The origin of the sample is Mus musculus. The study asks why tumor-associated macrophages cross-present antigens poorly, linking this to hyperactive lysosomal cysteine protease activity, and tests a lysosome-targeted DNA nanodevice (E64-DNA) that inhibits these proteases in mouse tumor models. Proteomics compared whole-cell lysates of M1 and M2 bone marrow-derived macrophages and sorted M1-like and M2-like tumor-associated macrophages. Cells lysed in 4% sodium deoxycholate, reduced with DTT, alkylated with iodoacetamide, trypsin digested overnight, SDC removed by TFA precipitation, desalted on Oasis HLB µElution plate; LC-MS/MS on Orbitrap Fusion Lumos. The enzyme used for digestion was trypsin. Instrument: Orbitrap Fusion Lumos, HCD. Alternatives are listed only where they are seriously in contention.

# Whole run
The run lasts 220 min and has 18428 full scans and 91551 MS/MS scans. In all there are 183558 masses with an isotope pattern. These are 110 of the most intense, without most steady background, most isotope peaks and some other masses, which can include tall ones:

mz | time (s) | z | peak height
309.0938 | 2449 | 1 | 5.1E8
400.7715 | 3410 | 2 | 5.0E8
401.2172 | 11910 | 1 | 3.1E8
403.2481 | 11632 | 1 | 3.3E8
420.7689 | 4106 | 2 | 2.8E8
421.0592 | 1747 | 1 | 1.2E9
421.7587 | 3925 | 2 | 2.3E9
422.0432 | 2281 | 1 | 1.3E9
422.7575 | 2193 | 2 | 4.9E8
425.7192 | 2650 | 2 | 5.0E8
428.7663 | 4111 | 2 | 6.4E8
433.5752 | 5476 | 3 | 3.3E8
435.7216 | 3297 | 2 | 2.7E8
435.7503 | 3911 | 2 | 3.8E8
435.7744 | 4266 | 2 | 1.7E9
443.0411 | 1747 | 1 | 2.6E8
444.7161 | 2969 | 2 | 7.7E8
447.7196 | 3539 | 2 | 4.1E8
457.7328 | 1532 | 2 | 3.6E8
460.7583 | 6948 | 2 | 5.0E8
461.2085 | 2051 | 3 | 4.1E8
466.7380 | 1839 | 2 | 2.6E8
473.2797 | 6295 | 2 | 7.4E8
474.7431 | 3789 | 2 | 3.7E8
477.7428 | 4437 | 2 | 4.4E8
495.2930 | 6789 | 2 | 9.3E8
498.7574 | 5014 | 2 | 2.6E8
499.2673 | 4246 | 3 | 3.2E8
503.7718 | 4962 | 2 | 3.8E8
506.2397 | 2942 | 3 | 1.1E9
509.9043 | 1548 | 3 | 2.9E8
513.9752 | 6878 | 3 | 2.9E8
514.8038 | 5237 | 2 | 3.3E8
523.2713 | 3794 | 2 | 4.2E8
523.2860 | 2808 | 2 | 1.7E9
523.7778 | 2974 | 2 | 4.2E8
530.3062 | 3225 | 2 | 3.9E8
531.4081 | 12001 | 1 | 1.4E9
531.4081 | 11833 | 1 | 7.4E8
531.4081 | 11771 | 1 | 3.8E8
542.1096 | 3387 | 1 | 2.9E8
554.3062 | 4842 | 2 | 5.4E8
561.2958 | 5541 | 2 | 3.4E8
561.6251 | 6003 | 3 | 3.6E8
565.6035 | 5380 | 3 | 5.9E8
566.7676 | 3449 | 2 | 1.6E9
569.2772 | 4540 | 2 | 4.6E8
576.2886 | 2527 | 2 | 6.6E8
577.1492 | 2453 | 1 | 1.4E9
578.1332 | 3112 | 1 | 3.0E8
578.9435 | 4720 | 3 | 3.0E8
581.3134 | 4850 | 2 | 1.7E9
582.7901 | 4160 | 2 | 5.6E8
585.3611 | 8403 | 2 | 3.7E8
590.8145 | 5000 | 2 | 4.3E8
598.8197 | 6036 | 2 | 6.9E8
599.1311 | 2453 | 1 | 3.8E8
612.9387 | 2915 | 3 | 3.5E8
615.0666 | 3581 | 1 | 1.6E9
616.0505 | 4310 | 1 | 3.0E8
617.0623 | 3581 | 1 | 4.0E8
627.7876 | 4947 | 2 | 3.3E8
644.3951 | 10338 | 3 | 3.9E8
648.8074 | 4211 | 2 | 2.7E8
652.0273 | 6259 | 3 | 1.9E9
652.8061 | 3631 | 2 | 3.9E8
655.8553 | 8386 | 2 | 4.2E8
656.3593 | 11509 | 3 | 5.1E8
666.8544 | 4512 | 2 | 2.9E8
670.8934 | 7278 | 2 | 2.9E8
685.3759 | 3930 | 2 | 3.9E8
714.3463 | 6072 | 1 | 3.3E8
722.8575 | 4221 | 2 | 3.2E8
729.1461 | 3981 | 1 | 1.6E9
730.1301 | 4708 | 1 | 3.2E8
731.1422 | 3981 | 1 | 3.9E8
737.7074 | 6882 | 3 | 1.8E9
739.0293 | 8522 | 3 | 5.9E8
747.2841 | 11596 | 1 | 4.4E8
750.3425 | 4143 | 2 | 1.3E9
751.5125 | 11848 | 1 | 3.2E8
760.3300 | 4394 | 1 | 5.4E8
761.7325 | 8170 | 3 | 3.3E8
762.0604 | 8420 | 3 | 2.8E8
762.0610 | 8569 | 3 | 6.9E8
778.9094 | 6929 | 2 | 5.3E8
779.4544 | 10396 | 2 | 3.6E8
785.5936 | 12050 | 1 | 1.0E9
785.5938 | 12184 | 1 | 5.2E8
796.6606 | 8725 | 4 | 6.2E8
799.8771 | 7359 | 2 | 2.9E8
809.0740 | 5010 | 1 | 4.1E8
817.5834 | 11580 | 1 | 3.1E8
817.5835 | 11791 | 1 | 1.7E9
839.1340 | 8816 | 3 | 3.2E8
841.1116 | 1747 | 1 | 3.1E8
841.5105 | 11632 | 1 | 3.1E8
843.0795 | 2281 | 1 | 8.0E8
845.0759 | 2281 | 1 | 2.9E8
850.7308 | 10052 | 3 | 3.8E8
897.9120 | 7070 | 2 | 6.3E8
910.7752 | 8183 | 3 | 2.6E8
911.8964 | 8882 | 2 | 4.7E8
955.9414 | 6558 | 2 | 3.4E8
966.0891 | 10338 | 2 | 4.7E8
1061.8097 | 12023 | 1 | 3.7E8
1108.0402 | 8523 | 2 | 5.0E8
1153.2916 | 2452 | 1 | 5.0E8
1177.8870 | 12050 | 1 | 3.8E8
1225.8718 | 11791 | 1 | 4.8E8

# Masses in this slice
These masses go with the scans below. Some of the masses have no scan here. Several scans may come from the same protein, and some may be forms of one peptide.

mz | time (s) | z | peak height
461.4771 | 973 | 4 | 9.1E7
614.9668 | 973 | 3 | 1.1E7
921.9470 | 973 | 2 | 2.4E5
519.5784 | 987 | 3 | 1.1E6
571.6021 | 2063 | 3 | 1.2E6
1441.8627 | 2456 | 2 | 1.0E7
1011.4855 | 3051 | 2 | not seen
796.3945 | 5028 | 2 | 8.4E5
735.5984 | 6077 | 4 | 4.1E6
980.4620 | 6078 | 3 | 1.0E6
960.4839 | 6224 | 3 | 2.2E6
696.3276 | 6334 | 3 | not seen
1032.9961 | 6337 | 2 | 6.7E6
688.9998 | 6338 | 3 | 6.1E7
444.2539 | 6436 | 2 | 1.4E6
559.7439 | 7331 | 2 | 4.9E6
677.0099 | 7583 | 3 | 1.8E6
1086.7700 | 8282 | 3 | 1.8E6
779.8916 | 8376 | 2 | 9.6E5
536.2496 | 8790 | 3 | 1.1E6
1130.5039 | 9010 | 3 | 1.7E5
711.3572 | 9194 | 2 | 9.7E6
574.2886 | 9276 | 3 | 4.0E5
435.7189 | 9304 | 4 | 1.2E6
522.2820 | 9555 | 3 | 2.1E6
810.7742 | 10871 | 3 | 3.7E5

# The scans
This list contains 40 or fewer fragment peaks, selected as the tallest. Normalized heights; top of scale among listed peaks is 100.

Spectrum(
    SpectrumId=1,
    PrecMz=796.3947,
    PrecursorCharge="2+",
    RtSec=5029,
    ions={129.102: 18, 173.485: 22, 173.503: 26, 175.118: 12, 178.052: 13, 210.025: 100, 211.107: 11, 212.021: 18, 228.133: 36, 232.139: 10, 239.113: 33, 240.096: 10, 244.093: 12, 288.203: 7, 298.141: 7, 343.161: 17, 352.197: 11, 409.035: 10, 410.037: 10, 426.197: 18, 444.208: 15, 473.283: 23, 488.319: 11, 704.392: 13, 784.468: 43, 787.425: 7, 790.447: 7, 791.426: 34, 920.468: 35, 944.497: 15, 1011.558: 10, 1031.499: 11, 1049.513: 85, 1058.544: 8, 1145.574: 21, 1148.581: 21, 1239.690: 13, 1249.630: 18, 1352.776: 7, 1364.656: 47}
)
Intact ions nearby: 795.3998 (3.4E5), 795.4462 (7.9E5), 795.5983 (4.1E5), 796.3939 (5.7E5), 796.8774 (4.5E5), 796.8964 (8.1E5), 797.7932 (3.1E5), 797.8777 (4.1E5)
Assignment: VQDTVEESSESILR
Certainty: very high
Also possible: nothing close
Marked peaks: 1049.513 -> y9; 1364.656 -> y12; 228.133 -> b2; 920.468 -> y8; 791.426 -> y7; 1148.581 -> y10; 1249.630 -> y11; 426.197 -> b4-18; 343.161 -> b3; 444.208 -> b4; 704.392 -> y6; 244.093 -> internal QD; 175.118 -> y1; 211.107 -> b2-17; 488.319 -> y4; 1031.499 -> y9-18; 288.203 -> y2

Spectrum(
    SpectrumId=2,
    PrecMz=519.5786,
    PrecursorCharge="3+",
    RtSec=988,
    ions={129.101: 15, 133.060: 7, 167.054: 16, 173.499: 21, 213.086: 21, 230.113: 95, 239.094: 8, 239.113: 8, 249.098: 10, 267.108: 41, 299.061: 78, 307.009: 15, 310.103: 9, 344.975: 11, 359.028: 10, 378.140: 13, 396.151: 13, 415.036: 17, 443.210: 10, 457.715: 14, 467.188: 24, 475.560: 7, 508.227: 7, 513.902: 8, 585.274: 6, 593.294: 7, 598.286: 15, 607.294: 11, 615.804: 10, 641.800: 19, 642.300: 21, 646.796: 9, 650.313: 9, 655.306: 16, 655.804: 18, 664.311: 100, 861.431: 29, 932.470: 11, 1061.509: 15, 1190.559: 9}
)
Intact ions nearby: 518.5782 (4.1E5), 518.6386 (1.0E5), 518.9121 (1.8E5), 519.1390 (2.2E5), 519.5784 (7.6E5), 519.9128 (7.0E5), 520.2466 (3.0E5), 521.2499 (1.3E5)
Assignment: HEEAPGHRPTTNPN
Certainty: very high
Also possible: nothing close
Marked peaks: 664.311 -> b12(2+); 230.113 -> y2; 267.108 -> b2; 467.188 -> b4; 213.086 -> y2-17; 655.804 -> b12-17(2+); 655.306 -> b12-18(2+); 598.286 -> b11-18(2+); 457.715 -> b8(2+); 396.151 -> b3; 378.140 -> b3-18; 607.294 -> b11(2+); 249.098 -> b2-18; 513.902 -> precursor-17(3+); 239.113 -> a2; 133.060 -> y1

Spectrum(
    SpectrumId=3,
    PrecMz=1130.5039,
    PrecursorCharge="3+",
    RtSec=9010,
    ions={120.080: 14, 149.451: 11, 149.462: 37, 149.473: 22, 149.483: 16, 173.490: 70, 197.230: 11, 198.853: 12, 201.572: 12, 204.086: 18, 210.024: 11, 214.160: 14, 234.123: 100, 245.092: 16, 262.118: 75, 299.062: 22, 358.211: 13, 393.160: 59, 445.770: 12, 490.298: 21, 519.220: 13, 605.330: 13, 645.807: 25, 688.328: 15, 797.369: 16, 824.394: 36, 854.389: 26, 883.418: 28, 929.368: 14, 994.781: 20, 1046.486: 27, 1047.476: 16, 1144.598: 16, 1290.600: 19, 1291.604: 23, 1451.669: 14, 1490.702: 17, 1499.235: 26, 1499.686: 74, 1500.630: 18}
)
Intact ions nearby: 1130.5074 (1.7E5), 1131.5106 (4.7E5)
Assignment: NFMPPSYIEHPLDSNENNPFYYDDTTLR
Certainty: high
Also possible: nothing close
Marked peaks: 234.123 -> a2; 262.118 -> b2; 393.160 -> b3; 883.418 -> y7; 1046.486 -> y8; 645.807 -> y10(2+); 1291.604 -> y10 M+1; 490.298 -> y4; 1290.600 -> y10; 245.092 -> b2-17; 120.080 -> imm F; 605.330 -> y5

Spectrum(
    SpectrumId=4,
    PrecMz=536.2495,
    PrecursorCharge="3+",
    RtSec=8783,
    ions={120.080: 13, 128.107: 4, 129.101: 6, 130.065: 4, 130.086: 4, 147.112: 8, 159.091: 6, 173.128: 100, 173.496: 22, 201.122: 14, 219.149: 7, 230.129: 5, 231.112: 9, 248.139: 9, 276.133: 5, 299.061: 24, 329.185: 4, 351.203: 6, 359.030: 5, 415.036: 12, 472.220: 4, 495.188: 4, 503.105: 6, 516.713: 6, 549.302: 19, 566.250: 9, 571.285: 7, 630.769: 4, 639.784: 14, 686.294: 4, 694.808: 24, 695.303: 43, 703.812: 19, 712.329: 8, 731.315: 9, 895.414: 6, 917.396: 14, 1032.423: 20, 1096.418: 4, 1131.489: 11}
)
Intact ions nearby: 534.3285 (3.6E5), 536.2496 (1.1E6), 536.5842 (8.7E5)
Assignment: SIQFVDWC[Carbamidomethyl]PTGFK with a sodium ion in place of a proton (+21.982 Da); the site is not settled
Certainty: high
Also possible: nothing close
Marked peaks: 173.128 -> a2; 695.303 -> b6-17; 694.808 -> y11-18(2+); 1032.423 -> y8; 703.812 -> y11(2+); 549.302 -> y5; 201.122 -> b2; 639.784 -> y10(2+); 120.080 -> imm F; 1131.489 -> y9; 248.139 -> internal QF-28; 566.250 -> y9(2+); 712.329 -> b6; 147.112 -> y1; 159.091 -> imm W; 895.414 -> y7; 516.713 -> y8(2+); 351.203 -> y3; 129.101 -> y1-18; 276.133 -> internal QF; 329.185 -> b3; 130.086 -> y1-17

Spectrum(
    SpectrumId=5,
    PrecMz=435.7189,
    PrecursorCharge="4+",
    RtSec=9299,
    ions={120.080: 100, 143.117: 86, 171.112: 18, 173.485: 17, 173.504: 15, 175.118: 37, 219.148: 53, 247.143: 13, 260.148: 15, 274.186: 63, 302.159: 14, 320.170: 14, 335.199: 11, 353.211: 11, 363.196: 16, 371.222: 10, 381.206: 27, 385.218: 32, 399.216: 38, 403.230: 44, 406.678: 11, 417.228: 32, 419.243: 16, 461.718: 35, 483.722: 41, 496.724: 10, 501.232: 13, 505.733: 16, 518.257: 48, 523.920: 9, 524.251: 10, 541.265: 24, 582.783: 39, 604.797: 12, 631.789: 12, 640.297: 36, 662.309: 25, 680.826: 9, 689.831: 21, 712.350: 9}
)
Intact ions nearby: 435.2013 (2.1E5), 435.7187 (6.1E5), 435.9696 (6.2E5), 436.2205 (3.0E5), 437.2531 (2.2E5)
Assignment: AVFVDLEPTVIDEVR + a calcium ion in place of two protons (+37.947 Da) (site open)
Certainty: low
Also possible: nothing close
Marked peaks: 120.080 -> imm F; 143.117 -> a2; 274.186 -> y2; 219.148 -> internal VF-28; 518.257 -> y4; 403.230 -> y3; 175.118 -> y1; 385.218 -> y3-18; 662.309 -> y11(2+); 171.112 -> b2; 501.232 -> y4-17; 247.143 -> internal VF

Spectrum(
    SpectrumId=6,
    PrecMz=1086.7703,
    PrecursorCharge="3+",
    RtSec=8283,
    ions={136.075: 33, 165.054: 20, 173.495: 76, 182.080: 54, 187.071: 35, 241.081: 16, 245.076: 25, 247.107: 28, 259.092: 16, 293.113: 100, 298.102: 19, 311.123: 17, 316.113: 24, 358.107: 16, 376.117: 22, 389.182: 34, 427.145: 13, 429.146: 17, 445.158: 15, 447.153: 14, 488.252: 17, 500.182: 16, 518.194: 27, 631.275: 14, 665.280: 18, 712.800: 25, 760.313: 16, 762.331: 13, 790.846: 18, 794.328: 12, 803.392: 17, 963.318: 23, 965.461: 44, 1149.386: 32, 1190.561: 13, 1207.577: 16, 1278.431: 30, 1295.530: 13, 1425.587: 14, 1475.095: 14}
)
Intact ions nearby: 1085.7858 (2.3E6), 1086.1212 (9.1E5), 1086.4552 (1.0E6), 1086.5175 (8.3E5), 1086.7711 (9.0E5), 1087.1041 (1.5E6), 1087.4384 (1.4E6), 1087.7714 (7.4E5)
Assignment: EDMAALEKDYEEVGVDSVEGEGEEEGEEY and a sodium ion in place of a proton (+21.982 Da), position not fixed by the fragments
Certainty: high
Also possible: nothing close
Marked peaks: 293.113 -> y2-18; 182.080 -> y1; 187.071 -> internal EG; 136.075 -> imm Y; 1149.386 -> y10; 1278.431 -> y11; 518.194 -> b5; 712.800 -> b12(2+); 245.076 -> b2; 316.113 -> internal EGE; 963.318 -> y8; 376.117 -> b3; 298.102 -> internal EGE-18; 790.846 -> b14(2+); 311.123 -> y2; 429.146 -> b4-18; 241.081 -> internal EE-18; 259.092 -> internal EE; 358.107 -> b3-18; 760.313 -> b7; 500.182 -> b5-18; 445.158 -> internal EGEE; 447.153 -> b4; 631.275 -> b6; 1295.530 -> b11; 762.331 -> b13(2+)

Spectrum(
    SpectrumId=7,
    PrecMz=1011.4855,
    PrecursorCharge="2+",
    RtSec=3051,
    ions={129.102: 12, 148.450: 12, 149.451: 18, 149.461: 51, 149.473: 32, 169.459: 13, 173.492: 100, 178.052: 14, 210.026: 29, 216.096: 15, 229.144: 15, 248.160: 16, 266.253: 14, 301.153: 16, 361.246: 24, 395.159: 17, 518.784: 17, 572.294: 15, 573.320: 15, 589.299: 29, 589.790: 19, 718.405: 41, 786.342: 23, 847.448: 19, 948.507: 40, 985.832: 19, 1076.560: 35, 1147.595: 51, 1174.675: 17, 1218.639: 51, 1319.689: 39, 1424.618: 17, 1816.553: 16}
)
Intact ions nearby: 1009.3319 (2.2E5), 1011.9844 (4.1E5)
Assignment: EEATGSQTAAQTETQQLTK
Certainty: very high
Also possible: nothing close
Marked peaks: 1147.595 -> y10; 1218.639 -> y11; 718.405 -> y6; 948.507 -> y8; 1319.689 -> y12; 1076.560 -> y9; 361.246 -> y3; 786.342 -> b8-18; 847.448 -> y7; 301.153 -> internal QTA; 248.160 -> y2; 129.102 -> y1-18

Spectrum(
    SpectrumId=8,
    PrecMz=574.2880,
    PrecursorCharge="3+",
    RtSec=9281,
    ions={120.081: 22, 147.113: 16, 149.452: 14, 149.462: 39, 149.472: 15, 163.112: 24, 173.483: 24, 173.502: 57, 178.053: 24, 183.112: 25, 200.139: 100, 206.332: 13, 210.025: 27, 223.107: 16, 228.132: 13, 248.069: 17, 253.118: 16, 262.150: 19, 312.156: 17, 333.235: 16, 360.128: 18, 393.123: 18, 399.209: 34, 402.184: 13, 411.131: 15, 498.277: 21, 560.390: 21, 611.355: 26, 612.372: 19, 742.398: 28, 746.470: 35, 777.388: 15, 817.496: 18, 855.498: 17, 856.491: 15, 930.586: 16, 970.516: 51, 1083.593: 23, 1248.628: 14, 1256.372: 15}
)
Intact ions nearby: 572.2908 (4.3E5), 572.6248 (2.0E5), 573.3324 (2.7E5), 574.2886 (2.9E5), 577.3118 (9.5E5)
Assignment: NIC[Carbamidomethyl]SYIDLMLVHSR
Certainty: very high
Also possible: nothing close
Marked peaks: 200.139 -> a2; 970.516 -> y8; 399.209 -> y3; 742.398 -> y6; 611.355 -> y5; 1083.593 -> y9; 498.277 -> y4; 262.150 -> y2; 393.123 -> internal C[Carbamidomethyl]SY-18; 855.498 -> y7; 411.131 -> internal C[Carbamidomethyl]SY; 228.132 -> b2

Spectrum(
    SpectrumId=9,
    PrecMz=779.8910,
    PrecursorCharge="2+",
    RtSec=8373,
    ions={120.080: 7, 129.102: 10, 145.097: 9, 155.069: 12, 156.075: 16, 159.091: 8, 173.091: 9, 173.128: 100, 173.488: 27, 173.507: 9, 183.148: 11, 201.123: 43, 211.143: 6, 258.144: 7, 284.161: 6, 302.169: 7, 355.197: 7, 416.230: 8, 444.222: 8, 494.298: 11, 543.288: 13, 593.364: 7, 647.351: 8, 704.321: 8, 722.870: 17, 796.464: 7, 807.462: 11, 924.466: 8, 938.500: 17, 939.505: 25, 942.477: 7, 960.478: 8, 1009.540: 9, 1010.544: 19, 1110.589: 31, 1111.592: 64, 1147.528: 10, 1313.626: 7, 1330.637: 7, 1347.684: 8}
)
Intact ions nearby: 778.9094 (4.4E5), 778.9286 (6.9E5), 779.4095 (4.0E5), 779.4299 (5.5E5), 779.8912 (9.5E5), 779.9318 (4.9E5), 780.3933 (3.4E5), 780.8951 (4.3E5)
Assignment: SIGWVTTQSPESGIP
Certainty: high
Also possible: nothing close
Marked peaks: 173.128 -> a2; 201.123 -> b2; 543.288 -> b5; 444.222 -> b4; 960.478 -> b9; 159.091 -> imm W; 416.230 -> a4; 302.169 -> internal VTT; 258.144 -> b3; 1330.637 -> b13; 355.197 -> y4-18; 211.143 -> y2-18; 284.161 -> internal VTT-18

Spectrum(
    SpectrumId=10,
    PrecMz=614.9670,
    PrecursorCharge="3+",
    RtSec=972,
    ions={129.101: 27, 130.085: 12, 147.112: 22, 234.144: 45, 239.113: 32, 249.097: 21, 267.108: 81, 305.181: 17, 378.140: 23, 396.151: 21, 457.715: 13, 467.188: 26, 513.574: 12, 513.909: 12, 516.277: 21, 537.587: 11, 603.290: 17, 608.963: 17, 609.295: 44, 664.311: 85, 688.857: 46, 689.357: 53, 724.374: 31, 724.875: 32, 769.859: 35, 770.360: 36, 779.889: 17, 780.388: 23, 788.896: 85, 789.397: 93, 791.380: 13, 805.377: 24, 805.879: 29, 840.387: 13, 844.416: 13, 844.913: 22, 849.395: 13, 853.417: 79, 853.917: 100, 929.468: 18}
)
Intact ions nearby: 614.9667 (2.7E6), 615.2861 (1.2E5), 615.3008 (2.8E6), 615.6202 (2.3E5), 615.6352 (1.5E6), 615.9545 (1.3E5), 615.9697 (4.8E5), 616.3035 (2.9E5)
Against scan 2, the neutral mass is about 286.17 Da heavier. The peaks in common include scan 2's b2, b3, b4, b8(2+) and b12(2+). Moved by the same mass: that scan's y2 to 516.277 (y5 here).
Assignment: HEEAPGHRPTTNPNASK
Certainty: very high
Also possible: nothing close
Marked peaks: 853.917 -> y16(2+) M+1; 789.397 -> y15(2+) M+1; 664.311 -> b12(2+); 788.896 -> y15(2+); 267.108 -> b2; 853.417 -> y16(2+); 689.357 -> y13(2+) M+1; 688.857 -> y13(2+); 234.144 -> y2; 609.295 -> precursor-17(3+); 770.360 -> b14(2+) M+1; 769.859 -> b14(2+); 239.113 -> a2; 724.875 -> y14(2+) M+1; 724.374 -> y14(2+); 805.879 -> b15(2+) M+1; 129.101 -> y1-18; 467.188 -> b4; 805.377 -> b15(2+); 780.388 -> y15-17(2+); 378.140 -> b3-18; 147.112 -> y1; 844.913 -> y16-18(2+) M+1; 516.277 -> y5; 249.097 -> b2-18; 396.151 -> b3; 929.468 -> y9; 305.181 -> y3; 608.963 -> precursor-18(3+); 779.889 -> y15-18(2+); 840.387 -> b16-17(2+); 457.715 -> b8(2+); 844.416 -> y16-18(2+); 130.085 -> y1-17

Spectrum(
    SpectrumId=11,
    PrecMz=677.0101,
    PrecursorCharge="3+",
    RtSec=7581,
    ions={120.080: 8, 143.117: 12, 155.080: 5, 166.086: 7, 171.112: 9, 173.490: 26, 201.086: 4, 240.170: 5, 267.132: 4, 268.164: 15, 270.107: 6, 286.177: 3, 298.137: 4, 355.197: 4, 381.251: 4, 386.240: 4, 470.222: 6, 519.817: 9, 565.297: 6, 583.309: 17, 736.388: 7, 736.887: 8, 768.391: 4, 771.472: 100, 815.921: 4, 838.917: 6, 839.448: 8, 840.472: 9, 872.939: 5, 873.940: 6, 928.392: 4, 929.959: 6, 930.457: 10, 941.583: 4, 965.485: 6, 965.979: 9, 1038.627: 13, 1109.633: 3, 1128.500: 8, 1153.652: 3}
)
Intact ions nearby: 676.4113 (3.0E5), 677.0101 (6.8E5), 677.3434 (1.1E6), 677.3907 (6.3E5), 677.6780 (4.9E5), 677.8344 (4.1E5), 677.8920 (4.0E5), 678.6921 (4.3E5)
Assignment: VANDSAPEHALRPGFLSTF
Certainty: high
Also possible: nothing close
Marked peaks: 143.117 -> a2; 930.457 -> y17(2+) M+1; 171.112 -> b2; 965.979 -> y18(2+) M+1; 120.080 -> imm F; 736.887 -> y13(2+) M+1; 166.086 -> y1; 736.388 -> y13(2+); 965.485 -> y18(2+); 929.959 -> y17(2+); 872.939 -> y16(2+); 267.132 -> y2; 768.391 -> y7

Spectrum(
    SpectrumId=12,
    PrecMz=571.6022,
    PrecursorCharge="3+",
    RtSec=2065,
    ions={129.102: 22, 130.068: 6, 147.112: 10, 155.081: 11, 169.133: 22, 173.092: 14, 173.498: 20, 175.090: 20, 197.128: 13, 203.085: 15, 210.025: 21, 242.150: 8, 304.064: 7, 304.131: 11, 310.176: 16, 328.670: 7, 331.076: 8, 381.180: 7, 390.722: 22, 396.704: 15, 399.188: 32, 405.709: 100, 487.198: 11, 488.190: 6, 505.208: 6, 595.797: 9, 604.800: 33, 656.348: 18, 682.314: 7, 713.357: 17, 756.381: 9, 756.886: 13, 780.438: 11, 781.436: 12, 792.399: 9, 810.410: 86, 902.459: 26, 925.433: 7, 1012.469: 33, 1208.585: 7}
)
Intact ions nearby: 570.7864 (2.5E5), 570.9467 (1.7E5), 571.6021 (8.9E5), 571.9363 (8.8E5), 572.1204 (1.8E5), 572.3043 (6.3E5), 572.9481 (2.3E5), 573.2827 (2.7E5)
Assignment: MATSNPVSDPGPHTSSK
Certainty: very high
Also possible: nothing close
Marked peaks: 405.709 -> y8(2+); 810.410 -> y8; 604.800 -> y12(2+); 1012.469 -> y10; 399.188 -> internal PVSD; 129.102 -> y1-18; 169.133 -> internal PV-28; 175.090 -> a2; 713.357 -> y7; 203.085 -> b2; 396.704 -> y8-18(2+); 173.092 -> internal AT; 197.128 -> internal PV; 487.198 -> b5-18; 304.131 -> b3; 155.081 -> internal PG; 147.112 -> y1; 792.399 -> y8-18; 595.797 -> y12-18(2+); 1208.585 -> y12; 925.433 -> y9; 328.670 -> y6(2+); 505.208 -> b5

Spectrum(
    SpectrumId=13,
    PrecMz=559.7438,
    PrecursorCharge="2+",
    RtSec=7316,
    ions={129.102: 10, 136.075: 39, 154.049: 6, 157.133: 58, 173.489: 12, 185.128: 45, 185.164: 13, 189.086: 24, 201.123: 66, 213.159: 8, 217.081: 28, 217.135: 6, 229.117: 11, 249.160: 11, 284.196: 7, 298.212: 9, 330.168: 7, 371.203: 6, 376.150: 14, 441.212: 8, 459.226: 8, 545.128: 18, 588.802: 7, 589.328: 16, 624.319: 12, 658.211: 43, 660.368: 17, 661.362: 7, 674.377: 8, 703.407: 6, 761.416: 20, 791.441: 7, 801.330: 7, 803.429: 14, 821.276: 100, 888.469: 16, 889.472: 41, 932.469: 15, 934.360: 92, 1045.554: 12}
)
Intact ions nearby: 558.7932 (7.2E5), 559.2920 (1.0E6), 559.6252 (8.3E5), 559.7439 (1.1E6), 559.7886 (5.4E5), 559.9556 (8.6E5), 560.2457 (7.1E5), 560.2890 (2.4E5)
Assignment: ALLYLC[Carbamidomethyl]GGDD with a sodium ion in place of a proton (+21.982 Da) (unlocalised)
Certainty: low
Also possible: nothing close
Marked peaks: 821.276 -> y7; 934.360 -> y8; 157.133 -> a2; 185.128 -> b2; 658.211 -> y6; 136.075 -> imm Y; 545.128 -> y5; 298.212 -> b3

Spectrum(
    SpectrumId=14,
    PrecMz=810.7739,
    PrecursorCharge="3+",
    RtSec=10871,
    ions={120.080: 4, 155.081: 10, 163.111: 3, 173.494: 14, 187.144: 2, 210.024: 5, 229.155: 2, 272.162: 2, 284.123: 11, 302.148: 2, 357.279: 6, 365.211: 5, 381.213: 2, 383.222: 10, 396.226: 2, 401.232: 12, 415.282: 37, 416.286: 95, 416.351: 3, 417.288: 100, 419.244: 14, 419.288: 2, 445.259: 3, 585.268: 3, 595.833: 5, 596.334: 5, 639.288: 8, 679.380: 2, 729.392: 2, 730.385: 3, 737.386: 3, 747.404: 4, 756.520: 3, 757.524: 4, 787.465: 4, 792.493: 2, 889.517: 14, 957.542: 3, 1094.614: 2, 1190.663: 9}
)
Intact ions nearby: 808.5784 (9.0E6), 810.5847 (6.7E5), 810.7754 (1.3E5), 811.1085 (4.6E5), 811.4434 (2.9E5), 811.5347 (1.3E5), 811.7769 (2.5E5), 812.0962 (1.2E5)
Assignment: GPLRWLDPGAFGTLGVGAGFALGAK via the M+2 peak
Certainty: very low
Also possible: ATGAAQTFVHISGIARTSKANEAK via the M+1 peak - very low
More than one sequence is compatible with the scan.
Marked peaks under the best match: 155.081 -> b2; 120.080 -> imm F; 747.404 -> y17(2+); 396.226 -> y9(2+)

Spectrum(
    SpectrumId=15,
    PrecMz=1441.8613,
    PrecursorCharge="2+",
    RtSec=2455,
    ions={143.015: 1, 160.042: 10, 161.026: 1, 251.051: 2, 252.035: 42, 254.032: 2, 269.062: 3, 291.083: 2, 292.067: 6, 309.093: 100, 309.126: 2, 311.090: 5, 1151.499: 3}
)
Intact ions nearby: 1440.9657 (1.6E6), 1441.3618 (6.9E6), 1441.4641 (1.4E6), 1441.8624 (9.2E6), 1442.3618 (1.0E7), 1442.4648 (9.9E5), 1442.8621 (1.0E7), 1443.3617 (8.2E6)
Assignment: no peptide assigned

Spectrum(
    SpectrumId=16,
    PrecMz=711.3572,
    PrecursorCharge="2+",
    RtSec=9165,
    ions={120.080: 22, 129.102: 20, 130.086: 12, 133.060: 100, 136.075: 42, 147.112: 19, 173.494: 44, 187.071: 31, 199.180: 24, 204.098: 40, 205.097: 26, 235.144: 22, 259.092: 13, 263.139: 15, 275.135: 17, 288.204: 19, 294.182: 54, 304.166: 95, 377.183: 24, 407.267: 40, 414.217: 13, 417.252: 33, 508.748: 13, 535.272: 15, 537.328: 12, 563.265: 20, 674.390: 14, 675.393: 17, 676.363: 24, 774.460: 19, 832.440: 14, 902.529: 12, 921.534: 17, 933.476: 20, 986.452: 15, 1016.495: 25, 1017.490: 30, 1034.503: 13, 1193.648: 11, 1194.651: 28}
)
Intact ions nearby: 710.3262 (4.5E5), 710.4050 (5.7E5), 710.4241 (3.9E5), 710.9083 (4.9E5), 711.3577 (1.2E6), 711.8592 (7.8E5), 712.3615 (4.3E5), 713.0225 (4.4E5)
Assignment: [Gln->pyro-Glu]-QTLYTC[Carbamidomethyl]LDVGLR
Certainty: low
Also possible: nothing close
Marked peaks: 136.075 -> imm Y; 933.476 -> y8; 288.204 -> y2; 832.440 -> y7

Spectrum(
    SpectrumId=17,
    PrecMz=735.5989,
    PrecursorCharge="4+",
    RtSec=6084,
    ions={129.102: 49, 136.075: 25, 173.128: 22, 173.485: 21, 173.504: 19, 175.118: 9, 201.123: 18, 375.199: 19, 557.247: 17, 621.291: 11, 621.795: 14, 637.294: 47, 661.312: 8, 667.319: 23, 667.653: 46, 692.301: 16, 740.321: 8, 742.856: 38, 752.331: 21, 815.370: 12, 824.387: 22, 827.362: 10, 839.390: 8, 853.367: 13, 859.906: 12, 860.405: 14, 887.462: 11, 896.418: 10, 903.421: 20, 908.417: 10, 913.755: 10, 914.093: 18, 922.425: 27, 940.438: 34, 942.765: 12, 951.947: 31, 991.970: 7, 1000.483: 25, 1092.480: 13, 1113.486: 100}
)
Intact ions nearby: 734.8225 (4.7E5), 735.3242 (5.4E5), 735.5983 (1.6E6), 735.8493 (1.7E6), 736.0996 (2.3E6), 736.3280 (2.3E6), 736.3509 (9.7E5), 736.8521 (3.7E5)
Assignment: LSLEGDHSTPPSAYGSVKPYTN[Deamidated]FDAER
Certainty: very high
Also possible: nothing close
Marked peaks: 1113.486 -> y9; 637.294 -> y5; 667.653 -> y18(3+) M+1; 742.856 -> y13(2+); 940.438 -> b9; 951.947 -> y17(2+); 922.425 -> b26(3+); 1000.483 -> y18(2+); 136.075 -> imm Y; 667.319 -> y18(3+); 824.387 -> y14(2+); 173.128 -> a2; 903.421 -> y16(2+); 375.199 -> y3; 201.123 -> b2; 914.093 -> y25(3+) M+1; 557.247 -> y9(2+); 860.405 -> y15(2+) M+1; 621.795 -> y10(2+) M+1; 853.367 -> y7; 942.765 -> y26(3+); 859.906 -> y15(2+); 621.291 -> y10(2+); 913.755 -> y25(3+); 175.118 -> y1; 839.390 -> b8; 991.970 -> y18-17(2+)

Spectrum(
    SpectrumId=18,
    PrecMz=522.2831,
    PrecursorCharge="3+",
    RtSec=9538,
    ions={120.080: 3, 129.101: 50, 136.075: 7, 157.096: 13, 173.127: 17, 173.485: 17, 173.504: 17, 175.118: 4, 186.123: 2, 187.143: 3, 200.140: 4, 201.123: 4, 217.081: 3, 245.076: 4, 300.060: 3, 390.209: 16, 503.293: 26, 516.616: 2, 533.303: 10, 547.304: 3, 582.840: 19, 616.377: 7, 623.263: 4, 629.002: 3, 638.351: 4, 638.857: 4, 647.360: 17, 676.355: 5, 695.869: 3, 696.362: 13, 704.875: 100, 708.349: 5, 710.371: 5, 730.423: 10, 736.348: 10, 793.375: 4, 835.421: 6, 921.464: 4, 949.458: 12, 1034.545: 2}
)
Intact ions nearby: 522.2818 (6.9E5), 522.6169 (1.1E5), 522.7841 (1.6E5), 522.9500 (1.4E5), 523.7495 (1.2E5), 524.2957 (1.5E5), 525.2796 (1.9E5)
Assignment: unassigned

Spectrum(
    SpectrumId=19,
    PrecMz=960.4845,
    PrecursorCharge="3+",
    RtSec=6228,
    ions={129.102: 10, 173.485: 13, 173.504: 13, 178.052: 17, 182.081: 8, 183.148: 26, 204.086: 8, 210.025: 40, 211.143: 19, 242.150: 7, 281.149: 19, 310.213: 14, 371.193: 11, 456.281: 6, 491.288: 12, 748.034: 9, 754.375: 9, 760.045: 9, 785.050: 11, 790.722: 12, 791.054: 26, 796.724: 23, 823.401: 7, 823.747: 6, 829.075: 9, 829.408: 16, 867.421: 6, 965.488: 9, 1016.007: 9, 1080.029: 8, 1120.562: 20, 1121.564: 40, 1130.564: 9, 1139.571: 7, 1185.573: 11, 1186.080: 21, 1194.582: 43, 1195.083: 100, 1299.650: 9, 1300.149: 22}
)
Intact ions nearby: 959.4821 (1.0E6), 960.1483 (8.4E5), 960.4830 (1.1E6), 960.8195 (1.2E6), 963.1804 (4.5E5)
Assignment: not identified

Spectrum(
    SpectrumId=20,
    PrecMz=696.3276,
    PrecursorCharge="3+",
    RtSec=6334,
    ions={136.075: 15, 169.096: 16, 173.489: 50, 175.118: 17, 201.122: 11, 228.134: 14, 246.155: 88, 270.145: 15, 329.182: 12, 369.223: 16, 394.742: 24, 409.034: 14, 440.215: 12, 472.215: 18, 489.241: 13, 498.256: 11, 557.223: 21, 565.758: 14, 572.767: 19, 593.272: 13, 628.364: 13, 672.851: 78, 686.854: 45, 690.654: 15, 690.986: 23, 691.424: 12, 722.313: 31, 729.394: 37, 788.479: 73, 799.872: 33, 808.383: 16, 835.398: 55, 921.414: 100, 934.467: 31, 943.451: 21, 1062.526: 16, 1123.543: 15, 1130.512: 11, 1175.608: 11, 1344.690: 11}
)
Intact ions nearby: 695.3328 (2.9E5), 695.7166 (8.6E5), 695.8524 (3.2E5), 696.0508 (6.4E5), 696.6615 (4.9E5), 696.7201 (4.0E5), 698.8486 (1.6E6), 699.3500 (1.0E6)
Assignment: unknown

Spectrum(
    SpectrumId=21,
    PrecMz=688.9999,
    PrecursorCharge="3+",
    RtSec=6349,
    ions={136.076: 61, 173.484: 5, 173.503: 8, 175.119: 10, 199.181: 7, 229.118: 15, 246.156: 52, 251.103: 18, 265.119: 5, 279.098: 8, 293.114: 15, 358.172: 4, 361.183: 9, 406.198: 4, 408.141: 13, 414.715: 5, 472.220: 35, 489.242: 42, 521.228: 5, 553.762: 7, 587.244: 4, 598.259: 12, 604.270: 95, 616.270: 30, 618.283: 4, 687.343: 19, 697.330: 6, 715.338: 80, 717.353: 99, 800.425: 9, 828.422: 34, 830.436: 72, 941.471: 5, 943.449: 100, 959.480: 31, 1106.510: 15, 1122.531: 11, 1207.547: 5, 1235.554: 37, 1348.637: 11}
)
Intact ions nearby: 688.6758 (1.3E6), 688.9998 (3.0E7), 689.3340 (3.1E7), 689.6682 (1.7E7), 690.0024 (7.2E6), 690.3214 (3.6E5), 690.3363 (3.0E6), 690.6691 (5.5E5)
Assignment: RAEDGSVIDYELIDQDAR
Certainty: very high
Also possible: nothing close
Marked peaks: 943.449 -> b9; 717.353 -> y6; 604.270 -> y5; 715.338 -> b7; 830.436 -> y7; 136.076 -> imm Y; 246.156 -> y2; 489.242 -> y4; 1235.554 -> b11; 472.220 -> b4; 828.422 -> b8; 959.480 -> y8; 616.270 -> b6; 687.343 -> a7; 251.103 -> internal DY-28; 1106.510 -> b10; 293.114 -> internal YE; 229.118 -> internal ID; 408.141 -> internal DYE; 598.259 -> b6-18; 1348.637 -> b12; 175.119 -> y1; 800.425 -> a8; 361.183 -> y3; 279.098 -> internal DY; 553.762 -> b10(2+); 697.330 -> b7-18; 414.715 -> b8(2+); 941.471 -> y8-18; 265.119 -> b5(2+); 521.228 -> internal IDYE; 618.283 -> b11(2+); 358.172 -> b7(2+); 587.244 -> y5-17; 406.198 -> b8-17(2+)

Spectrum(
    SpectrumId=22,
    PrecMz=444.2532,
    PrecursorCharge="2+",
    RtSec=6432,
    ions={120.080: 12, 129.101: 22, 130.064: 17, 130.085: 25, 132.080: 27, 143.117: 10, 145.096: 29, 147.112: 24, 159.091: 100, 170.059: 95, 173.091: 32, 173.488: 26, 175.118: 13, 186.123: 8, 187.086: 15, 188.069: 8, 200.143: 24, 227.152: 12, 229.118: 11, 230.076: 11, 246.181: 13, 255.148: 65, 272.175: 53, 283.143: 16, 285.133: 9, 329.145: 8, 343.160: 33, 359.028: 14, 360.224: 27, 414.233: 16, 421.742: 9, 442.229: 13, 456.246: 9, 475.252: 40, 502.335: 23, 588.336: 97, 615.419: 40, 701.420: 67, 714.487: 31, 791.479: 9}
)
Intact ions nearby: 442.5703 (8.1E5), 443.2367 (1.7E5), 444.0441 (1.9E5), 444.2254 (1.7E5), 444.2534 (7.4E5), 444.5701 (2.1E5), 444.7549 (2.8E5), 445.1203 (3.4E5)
Assignment: WLLDNVK
Certainty: very high
Also possible: nothing close
Marked peaks: 159.091 -> imm W; 588.336 -> y5; 701.420 -> y6; 272.175 -> a2; 475.252 -> y4; 343.160 -> internal LDN; 360.224 -> y3; 130.085 -> y1-17; 147.112 -> y1; 129.101 -> y1-18; 442.229 -> internal LDNV; 246.181 -> y2; 230.076 -> internal DN; 229.118 -> internal LD; 456.246 -> internal LLDN; 329.145 -> internal DNV

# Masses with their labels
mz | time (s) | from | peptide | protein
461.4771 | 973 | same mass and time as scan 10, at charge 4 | HEEAPGHRPTTNPNASK | Csrp1
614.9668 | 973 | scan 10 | HEEAPGHRPTTNPNASK | Csrp1
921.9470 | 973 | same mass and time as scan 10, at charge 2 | HEEAPGHRPTTNPNASK | Csrp1
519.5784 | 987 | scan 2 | HEEAPGHRPTTNPN | Csrp1
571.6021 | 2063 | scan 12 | MATSNPVSDPGPHTSSK | Fxyd5
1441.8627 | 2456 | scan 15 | unlabelled | -
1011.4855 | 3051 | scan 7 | EEATGSQTAAQTETQQLTK | Fxyd5
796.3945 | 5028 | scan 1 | VQDTVEESSESILR | Ptpn2
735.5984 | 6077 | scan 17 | LSLEGDHSTPPSAYGSVKPYTN[Deamidated]FDAER | Anxa2
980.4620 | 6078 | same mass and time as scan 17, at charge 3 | LSLEGDHSTPPSAYGSVKPYTN[Deamidated]FDAER | Anxa2
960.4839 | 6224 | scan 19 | unlabelled | -
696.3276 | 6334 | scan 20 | unlabelled | -
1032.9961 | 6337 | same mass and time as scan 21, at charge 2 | RAEDGSVIDYELIDQDAR | Anxa2
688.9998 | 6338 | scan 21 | RAEDGSVIDYELIDQDAR | Anxa2
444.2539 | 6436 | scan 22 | WLLDNVK | Gk
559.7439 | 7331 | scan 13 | ALLYLC[Carbamidomethyl]GGDD, carrying a sodium ion in place of a proton (+21.982 Da) at an undetermined site (only a guess) | Anxa2, if the peptide is right
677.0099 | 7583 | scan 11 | VANDSAPEHALRPGFLSTF | Lamtor3
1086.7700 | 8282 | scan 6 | EDMAALEKDYEEVGVDSVEGEGEEEGEEY with a sodium ion in place of a proton (+21.982 Da) (unlocalised) | Tuba1b (or a close relative)
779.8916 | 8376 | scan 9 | SIGWVTTQSPESGIP | a variant or close relative of Gk
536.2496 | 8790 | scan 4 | SIQFVDWC[Carbamidomethyl]PTGFK with a sodium ion in place of a proton (+21.982 Da) (unlocalised) | Tuba1b (or a close relative)
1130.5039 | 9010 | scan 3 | NFMPPSYIEHPLDSNENNPFYYDDTTLR | Fxyd5
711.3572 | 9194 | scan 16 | [Gln->pyro-Glu]-QTLYTC[Carbamidomethyl]LDVGLR (uncertain) | Vars1, if the peptide is right
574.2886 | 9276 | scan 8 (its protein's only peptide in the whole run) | NIC[Carbamidomethyl]SYIDLMLVHSR | B3GNT2 (rests on one peptide)
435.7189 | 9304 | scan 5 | AVFVDLEPTVIDEVR with a calcium ion in place of two protons (+37.947 Da) (unlocalised) (only a guess) | Tuba1b (or a close relative), if the peptide is right
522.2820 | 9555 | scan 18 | unlabelled | -
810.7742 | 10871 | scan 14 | GPLRWLDPGAFGTLGVGAGFALGAK via the M+2 peak (only a guess) | Ilvbl, if the peptide is right

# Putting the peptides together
- Scans 2 and 10: 2 peptides of Cysteine and glycine-rich protein 1 (Csrp1, P97315). These scans cover residues 92-108 of its 193 residues.
- Scans 3, 7 and 12: 3 peptides of FXYD domain-containing ion transport regulator 5 (Fxyd5, P97808). These scans cover residues 64-99 and 116-143 of its 178 residues.
- Scans 4 and 6: 2 peptides of Tubulin alpha-1B chain (Tuba1b, P05213). These scans cover residues 340-352 and 423-451 of its 451 residues. Each could also come from a close relative. Scan 5 may belong here too.
- Scans 9 and 22: 2 peptides of Glycerol kinase (Gk, Q64516) or of its close relatives.
- Scans 17 and 21: 2 peptides of Annexin A2 (Anxa2, P07356). These scans cover residues 11-37 and 179-196 of its 339 residues. Scan 13 may belong here too.